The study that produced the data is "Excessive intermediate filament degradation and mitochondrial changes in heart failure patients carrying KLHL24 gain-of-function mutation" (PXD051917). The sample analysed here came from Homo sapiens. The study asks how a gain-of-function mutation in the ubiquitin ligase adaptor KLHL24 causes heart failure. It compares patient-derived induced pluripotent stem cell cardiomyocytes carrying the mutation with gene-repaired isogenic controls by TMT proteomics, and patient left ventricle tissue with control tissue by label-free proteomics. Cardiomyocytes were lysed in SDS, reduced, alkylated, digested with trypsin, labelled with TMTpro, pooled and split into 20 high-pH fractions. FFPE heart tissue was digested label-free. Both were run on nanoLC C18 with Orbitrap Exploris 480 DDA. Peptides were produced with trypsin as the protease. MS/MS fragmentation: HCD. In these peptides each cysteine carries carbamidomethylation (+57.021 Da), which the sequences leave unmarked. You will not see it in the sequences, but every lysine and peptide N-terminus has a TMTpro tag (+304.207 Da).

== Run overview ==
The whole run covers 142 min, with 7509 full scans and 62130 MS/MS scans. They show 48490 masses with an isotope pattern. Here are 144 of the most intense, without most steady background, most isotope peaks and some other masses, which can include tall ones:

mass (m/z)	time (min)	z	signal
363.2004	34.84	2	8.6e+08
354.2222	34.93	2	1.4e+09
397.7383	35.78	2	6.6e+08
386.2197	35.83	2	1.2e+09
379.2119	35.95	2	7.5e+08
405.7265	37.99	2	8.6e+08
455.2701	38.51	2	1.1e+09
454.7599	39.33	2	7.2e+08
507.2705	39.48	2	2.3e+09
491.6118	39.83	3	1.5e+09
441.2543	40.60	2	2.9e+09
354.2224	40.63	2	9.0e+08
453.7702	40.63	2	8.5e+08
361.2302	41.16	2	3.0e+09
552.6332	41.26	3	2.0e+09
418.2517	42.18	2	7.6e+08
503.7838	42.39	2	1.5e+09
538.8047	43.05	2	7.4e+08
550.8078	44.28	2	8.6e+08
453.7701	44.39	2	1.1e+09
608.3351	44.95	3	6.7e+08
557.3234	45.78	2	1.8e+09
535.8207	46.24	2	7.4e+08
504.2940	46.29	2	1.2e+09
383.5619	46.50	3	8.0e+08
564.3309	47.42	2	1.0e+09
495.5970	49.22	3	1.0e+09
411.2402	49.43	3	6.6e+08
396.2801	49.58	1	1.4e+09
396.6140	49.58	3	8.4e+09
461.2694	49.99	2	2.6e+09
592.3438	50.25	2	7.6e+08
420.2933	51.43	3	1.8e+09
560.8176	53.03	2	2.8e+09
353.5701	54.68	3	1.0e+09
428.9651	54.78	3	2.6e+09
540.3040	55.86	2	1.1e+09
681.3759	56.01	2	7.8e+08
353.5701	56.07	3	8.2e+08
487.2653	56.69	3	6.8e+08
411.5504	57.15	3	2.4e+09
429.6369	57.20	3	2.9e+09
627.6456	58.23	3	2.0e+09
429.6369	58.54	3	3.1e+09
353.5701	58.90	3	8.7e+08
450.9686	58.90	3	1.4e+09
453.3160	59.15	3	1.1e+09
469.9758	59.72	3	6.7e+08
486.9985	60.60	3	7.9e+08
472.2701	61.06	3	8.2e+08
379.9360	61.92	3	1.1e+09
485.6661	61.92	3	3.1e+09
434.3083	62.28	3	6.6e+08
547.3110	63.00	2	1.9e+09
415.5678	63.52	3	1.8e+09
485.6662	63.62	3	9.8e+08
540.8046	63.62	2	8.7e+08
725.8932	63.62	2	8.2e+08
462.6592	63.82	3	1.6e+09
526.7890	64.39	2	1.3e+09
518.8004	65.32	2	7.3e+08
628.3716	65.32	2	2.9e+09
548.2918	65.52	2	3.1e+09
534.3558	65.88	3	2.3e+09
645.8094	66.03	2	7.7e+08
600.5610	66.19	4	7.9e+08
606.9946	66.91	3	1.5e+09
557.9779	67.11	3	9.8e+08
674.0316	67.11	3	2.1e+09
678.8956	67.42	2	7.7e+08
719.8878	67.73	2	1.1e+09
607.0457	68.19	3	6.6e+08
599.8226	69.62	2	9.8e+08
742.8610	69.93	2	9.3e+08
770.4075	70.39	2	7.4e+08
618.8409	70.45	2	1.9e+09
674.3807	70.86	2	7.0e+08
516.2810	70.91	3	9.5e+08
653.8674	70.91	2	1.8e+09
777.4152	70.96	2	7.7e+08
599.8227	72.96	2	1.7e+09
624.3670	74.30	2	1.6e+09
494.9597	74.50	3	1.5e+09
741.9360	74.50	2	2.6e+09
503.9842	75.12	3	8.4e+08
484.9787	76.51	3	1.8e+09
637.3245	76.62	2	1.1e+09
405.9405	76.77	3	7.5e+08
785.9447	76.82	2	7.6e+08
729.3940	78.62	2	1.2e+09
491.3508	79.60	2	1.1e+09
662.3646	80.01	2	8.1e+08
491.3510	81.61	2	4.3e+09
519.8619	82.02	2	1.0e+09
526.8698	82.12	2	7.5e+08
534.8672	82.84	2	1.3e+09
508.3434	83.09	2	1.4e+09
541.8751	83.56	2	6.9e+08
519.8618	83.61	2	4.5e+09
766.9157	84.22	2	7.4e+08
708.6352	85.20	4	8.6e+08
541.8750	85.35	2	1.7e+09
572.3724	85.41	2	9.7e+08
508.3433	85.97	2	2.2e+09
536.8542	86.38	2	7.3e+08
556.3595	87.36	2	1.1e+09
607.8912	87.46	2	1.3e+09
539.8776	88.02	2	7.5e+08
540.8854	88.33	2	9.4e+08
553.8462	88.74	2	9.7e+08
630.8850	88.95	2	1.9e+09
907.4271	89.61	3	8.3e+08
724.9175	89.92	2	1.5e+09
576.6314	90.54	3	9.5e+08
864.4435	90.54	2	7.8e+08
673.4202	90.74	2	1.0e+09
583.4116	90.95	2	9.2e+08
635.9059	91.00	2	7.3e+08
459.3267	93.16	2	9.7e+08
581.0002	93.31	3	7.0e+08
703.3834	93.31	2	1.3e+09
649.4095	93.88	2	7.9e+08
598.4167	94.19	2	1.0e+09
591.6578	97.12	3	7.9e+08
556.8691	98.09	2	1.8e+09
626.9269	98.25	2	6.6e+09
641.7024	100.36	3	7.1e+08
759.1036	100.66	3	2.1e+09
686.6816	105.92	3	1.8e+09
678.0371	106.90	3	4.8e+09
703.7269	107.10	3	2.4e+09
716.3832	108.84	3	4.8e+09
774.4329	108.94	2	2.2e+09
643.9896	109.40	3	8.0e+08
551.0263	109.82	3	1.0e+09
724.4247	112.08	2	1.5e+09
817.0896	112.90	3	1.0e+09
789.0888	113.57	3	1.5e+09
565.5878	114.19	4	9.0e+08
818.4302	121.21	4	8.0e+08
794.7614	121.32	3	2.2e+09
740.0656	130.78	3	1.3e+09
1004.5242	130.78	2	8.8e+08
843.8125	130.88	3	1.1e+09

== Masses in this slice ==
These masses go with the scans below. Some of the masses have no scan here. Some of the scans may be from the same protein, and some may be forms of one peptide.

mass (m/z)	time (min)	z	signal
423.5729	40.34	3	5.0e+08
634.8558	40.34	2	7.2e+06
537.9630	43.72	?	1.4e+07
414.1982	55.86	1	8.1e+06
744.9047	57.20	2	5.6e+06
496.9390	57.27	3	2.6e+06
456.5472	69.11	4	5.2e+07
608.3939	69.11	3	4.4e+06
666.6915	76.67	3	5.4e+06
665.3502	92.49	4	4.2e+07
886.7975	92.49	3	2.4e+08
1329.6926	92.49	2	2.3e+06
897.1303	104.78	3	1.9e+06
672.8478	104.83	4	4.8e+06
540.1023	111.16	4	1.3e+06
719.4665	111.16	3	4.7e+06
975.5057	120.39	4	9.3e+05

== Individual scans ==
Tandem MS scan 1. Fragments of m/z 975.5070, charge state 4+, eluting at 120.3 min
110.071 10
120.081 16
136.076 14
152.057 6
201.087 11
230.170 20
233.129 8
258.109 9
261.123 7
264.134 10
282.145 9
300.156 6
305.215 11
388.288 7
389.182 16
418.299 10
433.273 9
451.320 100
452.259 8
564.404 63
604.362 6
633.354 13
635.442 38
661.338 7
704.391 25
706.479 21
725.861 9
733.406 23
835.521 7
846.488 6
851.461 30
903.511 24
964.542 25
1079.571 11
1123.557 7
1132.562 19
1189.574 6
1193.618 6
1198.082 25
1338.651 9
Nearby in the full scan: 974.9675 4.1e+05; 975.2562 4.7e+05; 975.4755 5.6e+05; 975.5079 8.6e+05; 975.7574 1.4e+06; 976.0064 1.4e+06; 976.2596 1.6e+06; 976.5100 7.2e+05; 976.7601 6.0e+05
Best hit: QAEAFLN[+0.9840]NQEYVLAHTEMPTTLEGAEAAIK
Assignment confidence: fairly confident
Other possibilities: -
Protein: Spectrin beta chain, non-erythrocytic 1 (SPTBN1, Q01082)
Fragment ions: 451.320 y(1), 564.404 y(2), 635.442 y(3), 706.479 y(4), 835.521 y(5), 433.273 b(1), 633.354 b(3), 704.391 b(4), 851.461 b(5), 964.542 b(6), 1079.571 b(7), 1193.618 b(8), 1132.562 b(17)++, 1198.082 b(18)++, 1123.557 b(17)-H2O++, 1189.574 b(18)-NH3++, 1338.651 b(21)-H2O++, 201.087 internal AE, 258.109 internal QE, 282.145 internal PTT-H2O, 300.156 internal PTT, 110.071 Imm-H, 120.081 Imm-F, 136.076 Imm-Y, 305.215 whole tag

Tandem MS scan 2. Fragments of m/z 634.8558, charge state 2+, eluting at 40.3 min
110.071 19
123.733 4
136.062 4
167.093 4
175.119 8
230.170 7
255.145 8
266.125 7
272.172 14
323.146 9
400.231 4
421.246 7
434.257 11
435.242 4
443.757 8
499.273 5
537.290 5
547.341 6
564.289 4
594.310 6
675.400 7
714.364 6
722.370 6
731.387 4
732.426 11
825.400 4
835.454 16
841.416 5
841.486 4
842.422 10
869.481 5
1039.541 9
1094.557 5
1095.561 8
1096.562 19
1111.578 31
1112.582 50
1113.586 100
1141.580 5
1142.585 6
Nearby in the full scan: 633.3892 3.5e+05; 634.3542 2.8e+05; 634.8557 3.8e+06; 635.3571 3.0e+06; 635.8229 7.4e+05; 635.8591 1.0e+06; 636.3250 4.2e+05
Best hit: EIQGHQPR
Assignment confidence: confident
Other possibilities: -
Protein: Spectrin beta chain, non-erythrocytic 1 (SPTBN1, Q01082)
Fragment ions: 175.119 y(1), 272.172 y(2), 400.231 y(3), 537.290 y(4), 594.310 y(5), 722.370 y(6), 835.454 y(7), 434.257 b(1), 547.341 b(2), 675.400 b(3), 732.426 b(4), 869.481 b(5), 435.242 b(5)++, 499.273 b(6)++, 255.145 y(2)-NH3, 841.486 a(5), 323.146 internal QGH, 110.071 Imm-H

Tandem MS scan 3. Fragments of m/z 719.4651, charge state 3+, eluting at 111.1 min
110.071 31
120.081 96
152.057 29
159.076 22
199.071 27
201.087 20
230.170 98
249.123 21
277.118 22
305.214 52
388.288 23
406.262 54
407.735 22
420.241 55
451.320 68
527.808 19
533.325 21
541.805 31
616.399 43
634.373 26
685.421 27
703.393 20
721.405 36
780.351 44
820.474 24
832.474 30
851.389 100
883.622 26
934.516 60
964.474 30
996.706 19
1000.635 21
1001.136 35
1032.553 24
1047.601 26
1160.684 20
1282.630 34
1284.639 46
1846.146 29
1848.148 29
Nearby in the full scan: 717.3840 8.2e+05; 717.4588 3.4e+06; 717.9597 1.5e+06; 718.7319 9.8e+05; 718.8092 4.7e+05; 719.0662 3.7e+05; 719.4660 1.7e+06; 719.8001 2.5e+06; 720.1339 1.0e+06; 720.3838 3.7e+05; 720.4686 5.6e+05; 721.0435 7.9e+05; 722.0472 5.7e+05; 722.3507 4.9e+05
Best hit: DLTSVNILLKK
Assignment confidence: confident
Other possibilities: -
Protein: Spectrin beta chain, non-erythrocytic 1 (SPTBN1, Q01082) (or a close relative)
Fragment ions: 451.320 y(1), 883.622 y(2), 996.706 y(3), 420.241 b(1), 533.325 b(2), 634.373 b(3), 721.405 b(4), 820.474 b(5), 934.516 b(6), 1047.601 b(7), 1160.684 b(8), 703.393 b(4)-H2O, 305.214 whole tag

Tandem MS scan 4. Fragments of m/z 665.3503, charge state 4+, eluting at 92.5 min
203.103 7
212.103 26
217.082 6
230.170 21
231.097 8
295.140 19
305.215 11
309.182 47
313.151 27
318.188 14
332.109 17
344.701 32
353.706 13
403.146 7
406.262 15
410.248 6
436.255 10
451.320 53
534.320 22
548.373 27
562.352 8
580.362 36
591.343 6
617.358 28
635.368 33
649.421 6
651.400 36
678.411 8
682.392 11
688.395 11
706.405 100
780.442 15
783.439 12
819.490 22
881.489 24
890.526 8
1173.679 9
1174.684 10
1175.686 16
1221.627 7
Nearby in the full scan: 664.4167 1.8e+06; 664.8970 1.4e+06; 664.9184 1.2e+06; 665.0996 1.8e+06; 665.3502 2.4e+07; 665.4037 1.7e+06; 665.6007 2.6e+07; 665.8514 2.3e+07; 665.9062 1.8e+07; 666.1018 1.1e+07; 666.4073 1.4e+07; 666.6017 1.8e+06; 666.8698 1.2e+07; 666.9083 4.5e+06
Best hit: TQTAIASEDMPNTLTEAEK
Assignment confidence: confident
Other possibilities: -
Protein: Spectrin beta chain, non-erythrocytic 1 (SPTBN1, Q01082)
Fragment ions: 451.320 y(1), 580.362 y(2), 651.400 y(3), 780.442 y(4), 881.489 y(5), 406.262 b(1), 534.320 b(2), 635.368 b(3), 706.405 b(4), 819.490 b(5), 890.526 b(6), 1221.627 b(9), 562.352 y(2)-H2O, 617.358 b(3)-H2O, 688.395 b(4)-H2O, 678.411 a(4), 203.103 internal TE-CO, 212.103 internal PN, 217.082 internal SE, 231.097 internal TE, 295.140 internal PNT-H2O, 313.151 internal PNT, 332.109 internal SED, 403.146 internal ASED, 305.215 whole tag

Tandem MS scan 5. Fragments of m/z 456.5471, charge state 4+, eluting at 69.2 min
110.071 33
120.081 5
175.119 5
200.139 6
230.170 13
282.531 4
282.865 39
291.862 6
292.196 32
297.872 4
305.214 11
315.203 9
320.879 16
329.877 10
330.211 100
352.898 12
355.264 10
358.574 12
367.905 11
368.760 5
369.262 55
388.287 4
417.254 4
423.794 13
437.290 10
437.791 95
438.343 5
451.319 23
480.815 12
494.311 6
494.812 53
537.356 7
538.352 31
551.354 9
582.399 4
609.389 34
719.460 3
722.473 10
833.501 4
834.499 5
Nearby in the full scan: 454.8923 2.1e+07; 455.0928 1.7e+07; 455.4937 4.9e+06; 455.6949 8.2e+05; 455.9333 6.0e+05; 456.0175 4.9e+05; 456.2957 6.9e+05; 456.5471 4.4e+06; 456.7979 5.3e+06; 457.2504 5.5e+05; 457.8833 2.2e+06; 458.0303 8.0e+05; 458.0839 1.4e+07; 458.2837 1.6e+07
Best hit: KHNLLASK
Assignment confidence: confident
Other possibilities: -
Protein: Spectrin beta chain, non-erythrocytic 1 (SPTBN1, Q01082)
Fragment ions: 451.319 y(1), 538.352 y(2), 609.389 y(3), 722.473 y(4), 369.262 b(1)++, 437.791 b(2)++, 292.196 b(2)+++, 494.812 b(3)++, 330.211 b(3)+++, 551.354 b(4)++, 367.905 b(4)+++, 110.071 Imm-H, 305.214 whole tag

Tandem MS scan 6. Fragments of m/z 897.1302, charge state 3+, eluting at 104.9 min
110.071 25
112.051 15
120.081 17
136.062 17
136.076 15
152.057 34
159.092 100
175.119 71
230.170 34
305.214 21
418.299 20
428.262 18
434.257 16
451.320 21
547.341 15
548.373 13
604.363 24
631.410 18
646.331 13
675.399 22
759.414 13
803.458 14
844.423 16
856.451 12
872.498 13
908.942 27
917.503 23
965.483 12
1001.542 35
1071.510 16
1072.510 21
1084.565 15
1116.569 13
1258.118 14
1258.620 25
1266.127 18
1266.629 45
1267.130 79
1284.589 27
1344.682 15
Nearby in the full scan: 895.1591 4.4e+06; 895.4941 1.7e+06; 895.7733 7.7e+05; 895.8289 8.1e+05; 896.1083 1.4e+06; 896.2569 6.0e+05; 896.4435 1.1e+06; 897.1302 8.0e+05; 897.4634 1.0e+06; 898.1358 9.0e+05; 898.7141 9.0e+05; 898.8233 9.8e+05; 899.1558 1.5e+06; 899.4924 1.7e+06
Best hit: EIHQFNRDVEDEILWVGER as its M+1 isotope
Assignment confidence: confident
Other possibilities: -
Protein: Spectrin beta chain, non-erythrocytic 1 (SPTBN1, Q01082)
Fragment ions: 175.119 y(1), 646.331 y(5), 759.414 y(6), 872.498 y(7), 1001.542 y(8), 1116.569 y(9), 434.257 b(1), 547.341 b(2), 844.423 b(11)++, 908.942 b(12)++, 965.483 b(13)++, 1344.682 p++, 110.071 Imm-H, 120.081 Imm-F, 159.092 Imm-W, 305.214 whole tag

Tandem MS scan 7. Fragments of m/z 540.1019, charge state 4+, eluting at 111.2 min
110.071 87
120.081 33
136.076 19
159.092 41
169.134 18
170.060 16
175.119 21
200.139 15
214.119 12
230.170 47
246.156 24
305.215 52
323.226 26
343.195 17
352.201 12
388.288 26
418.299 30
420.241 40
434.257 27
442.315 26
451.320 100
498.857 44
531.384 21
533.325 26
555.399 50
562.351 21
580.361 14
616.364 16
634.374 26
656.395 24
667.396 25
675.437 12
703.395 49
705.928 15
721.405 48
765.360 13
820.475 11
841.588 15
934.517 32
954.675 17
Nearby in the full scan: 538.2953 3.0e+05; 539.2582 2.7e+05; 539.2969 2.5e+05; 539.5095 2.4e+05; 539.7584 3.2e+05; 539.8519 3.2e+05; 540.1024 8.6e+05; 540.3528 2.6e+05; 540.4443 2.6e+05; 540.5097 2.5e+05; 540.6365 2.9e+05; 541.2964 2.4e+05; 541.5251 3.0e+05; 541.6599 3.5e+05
Best hit: DLTSVNILLKK as its M+1 isotope
Assignment confidence: confident
Other possibilities: -
Protein: Spectrin beta chain, non-erythrocytic 1 (SPTBN1, Q01082) (or a close relative)
Fragment ions: 451.320 y(1), 442.315 y(2)++, 498.857 y(3)++, 555.399 y(4)++, 420.241 b(1), 533.325 b(2), 634.374 b(3), 721.405 b(4), 820.475 b(5), 934.517 b(6), 616.364 b(3)-H2O, 703.395 b(4)-H2O, 305.215 whole tag

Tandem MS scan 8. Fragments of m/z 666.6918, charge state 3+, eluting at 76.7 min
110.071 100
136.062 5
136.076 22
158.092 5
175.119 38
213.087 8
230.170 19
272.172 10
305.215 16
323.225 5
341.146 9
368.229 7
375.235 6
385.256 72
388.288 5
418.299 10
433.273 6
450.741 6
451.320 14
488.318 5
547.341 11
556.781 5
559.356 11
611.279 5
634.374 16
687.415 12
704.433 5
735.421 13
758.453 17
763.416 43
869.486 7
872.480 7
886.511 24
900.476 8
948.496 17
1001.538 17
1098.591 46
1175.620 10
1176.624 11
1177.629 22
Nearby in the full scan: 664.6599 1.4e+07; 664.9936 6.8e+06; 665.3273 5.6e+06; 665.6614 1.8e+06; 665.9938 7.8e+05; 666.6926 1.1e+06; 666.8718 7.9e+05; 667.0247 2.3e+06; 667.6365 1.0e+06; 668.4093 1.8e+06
Best hit: LESEHPDQAQAILSR
Assignment confidence: confident
Other possibilities: -
Protein: Spectrin beta chain, non-erythrocytic 1 (SPTBN1, Q01082)
Fragment ions: 175.119 y(1), 375.235 y(3), 488.318 y(4), 559.356 y(5), 687.415 y(6), 758.453 y(7), 886.511 y(8), 1001.538 y(9), 1098.591 y(10), 418.299 b(1), 547.341 b(2), 634.374 b(3), 763.416 b(4), 900.476 b(5), 450.741 b(5)++, 556.781 b(7)++, 158.092 y(1)-NH3, 869.486 y(8)-NH3, 735.421 a(4), 872.480 a(5), 213.087 internal PD, 341.146 internal PDQ, 611.279 internal PDQAQA, 110.071 Imm-H, 305.215 whole tag

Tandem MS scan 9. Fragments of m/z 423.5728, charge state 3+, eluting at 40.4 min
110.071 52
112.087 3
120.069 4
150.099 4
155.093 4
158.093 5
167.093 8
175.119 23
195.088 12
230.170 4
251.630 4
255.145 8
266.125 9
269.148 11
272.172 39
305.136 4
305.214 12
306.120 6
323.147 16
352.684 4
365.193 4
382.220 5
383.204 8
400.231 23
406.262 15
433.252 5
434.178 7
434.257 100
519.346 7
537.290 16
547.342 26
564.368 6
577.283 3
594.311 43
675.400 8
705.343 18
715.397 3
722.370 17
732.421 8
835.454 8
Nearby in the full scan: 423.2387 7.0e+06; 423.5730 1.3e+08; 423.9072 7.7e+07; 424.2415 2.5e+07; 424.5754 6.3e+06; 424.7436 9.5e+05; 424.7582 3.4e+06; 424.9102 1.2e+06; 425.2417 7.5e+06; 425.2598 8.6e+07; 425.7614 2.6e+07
The same neutral mass as scan 2, at another charge and at about the same time. Recurring here: scan 2's b(4), y(1), y(2), y(3), y(4), y(5), y(6) and y(7).
Best hit: EIQGHQPR
Assignment confidence: confident
Other possibilities: -
Protein: Spectrin beta chain, non-erythrocytic 1 (SPTBN1, Q01082)
Fragment ions: 175.119 y(1), 272.172 y(2), 400.231 y(3), 537.290 y(4), 269.148 y(4)++, 594.311 y(5), 722.370 y(6), 835.454 y(7), 434.257 b(1), 547.342 b(2), 675.400 b(3), 732.421 b(4), 158.093 y(1)-NH3, 255.145 y(2)-NH3, 382.220 y(3)-H2O, 383.204 y(3)-NH3, 577.283 y(5)-NH3, 705.343 y(6)-NH3, 715.397 b(4)-NH3, 406.262 a(1), 519.346 a(2), 167.093 internal GH-CO, 195.088 internal GH, 266.125 internal HQ, 323.147 internal QGH, 110.071 Imm-H, 112.087 Imm-R-NH3, 305.214 whole tag

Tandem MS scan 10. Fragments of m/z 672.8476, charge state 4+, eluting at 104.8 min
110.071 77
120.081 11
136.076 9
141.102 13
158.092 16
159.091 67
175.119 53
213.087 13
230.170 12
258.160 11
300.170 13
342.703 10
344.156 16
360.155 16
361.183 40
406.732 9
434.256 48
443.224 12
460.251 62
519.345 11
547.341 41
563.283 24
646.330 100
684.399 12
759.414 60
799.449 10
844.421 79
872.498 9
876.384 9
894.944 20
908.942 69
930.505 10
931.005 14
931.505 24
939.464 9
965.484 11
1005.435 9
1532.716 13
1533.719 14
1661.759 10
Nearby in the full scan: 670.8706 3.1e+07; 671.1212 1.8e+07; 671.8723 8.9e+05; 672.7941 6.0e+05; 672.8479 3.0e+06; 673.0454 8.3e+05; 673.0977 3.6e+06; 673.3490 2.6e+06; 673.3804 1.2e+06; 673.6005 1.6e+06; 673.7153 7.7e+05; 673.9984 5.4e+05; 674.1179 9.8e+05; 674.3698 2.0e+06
Best hit: EIHQFNRDVEDEILWVGER
Assignment confidence: confident
Other possibilities: -
Protein: Spectrin beta chain, non-erythrocytic 1 (SPTBN1, Q01082)
Fragment ions: 175.119 y(1), 361.183 y(3), 460.251 y(4), 646.330 y(5), 759.414 y(6), 872.498 y(7), 434.256 b(1), 547.341 b(2), 684.399 b(3), 342.703 b(3)++, 406.732 b(4)++, 844.421 b(11)++, 563.283 b(11)+++, 908.942 b(12)++, 965.484 b(13)++, 158.092 y(1)-NH3, 344.156 y(3)-NH3, 443.224 y(4)-NH3, 519.345 a(2), 300.170 internal LW, 110.071 Imm-H, 120.081 Imm-F, 159.091 Imm-W

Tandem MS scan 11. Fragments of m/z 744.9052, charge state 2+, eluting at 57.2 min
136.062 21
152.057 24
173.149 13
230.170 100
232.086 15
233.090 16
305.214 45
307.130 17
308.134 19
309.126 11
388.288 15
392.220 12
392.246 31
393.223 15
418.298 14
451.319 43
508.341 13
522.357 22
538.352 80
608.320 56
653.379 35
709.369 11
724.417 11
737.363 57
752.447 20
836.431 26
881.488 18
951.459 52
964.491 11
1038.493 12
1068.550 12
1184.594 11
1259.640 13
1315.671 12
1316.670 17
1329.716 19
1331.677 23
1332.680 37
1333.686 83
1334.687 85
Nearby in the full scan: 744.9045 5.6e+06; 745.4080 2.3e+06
Best hit: STDEVDSK
Assignment confidence: confident
Other possibilities: -
Protein: Spectrin beta chain, non-erythrocytic 1 (SPTBN1, Q01082)
Fragment ions: 451.319 y(1), 538.352 y(2), 653.379 y(3), 752.447 y(4), 881.488 y(5), 392.246 b(1), 608.320 b(3), 737.363 b(4), 836.431 b(5), 951.459 b(6), 1038.493 b(7), 709.369 a(4), 305.214 whole tag

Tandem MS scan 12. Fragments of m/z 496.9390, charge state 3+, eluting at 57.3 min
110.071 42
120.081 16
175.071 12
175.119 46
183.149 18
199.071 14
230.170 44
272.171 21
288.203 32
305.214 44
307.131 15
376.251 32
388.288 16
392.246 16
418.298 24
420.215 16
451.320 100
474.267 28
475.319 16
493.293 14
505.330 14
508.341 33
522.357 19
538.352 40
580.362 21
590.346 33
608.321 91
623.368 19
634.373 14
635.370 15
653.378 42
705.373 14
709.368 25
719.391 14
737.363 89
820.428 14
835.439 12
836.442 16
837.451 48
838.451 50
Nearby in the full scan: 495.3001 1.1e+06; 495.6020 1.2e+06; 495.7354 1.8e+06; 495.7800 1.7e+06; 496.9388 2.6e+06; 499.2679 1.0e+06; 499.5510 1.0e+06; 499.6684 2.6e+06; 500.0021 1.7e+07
The same neutral mass as scan 11, at another charge and at about the same time. The peaks in common include that scan's b(1), b(3), b(4), y(1), y(2) and y(3).
Best hit: STDEVDSK
Assignment confidence: confident
Other possibilities: -
Protein: Spectrin beta chain, non-erythrocytic 1 (SPTBN1, Q01082)
Fragment ions: 451.320 y(1), 538.352 y(2), 653.378 y(3), 392.246 b(1), 493.293 b(2), 608.321 b(3), 737.363 b(4), 635.370 y(3)-H2O, 709.368 a(4), 305.214 whole tag

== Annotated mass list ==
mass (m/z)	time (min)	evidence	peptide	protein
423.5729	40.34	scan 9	EIQGHQPR	SPTBN1
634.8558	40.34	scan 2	EIQGHQPR	SPTBN1
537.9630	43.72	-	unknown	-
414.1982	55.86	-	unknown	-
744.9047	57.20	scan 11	STDEVDSK	SPTBN1
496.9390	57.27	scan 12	STDEVDSK	SPTBN1
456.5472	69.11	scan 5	KHNLLASK	SPTBN1
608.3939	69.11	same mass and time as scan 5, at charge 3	KHNLLASK	SPTBN1
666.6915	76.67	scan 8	LESEHPDQAQAILSR	SPTBN1
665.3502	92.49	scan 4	TQTAIASEDMPNTLTEAEK	SPTBN1
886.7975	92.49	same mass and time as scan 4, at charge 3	TQTAIASEDMPNTLTEAEK	SPTBN1
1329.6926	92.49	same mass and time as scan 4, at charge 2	TQTAIASEDMPNTLTEAEK	SPTBN1
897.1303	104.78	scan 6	EIHQFNRDVEDEILWVGER as its M+1 isotope	SPTBN1
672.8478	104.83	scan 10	EIHQFNRDVEDEILWVGER	SPTBN1
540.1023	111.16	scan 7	DLTSVNILLKK as its M+1 isotope	SPTBN1 (or a close relative)
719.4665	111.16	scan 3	DLTSVNILLKK	SPTBN1 (or a close relative)
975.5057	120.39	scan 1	QAEAFLN[+0.9840]NQEYVLAHTEMPTTLEGAEAAIK	SPTBN1

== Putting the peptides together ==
- Scans 1, 2, 3, 4, 5, 6, 7, 8, 9, 10, 11 and 12: 8 peptides of Spectrin beta chain, non-erythrocytic 1 (SPTBN1, Q01082). These scans cover residues 1022-1036, 1081-1099, 1180-1209, 1411-1421, 1452-1459, 1478-1504 and 1533-1540 of its 2364 residues. 1 of the peptides could also come from a close relative.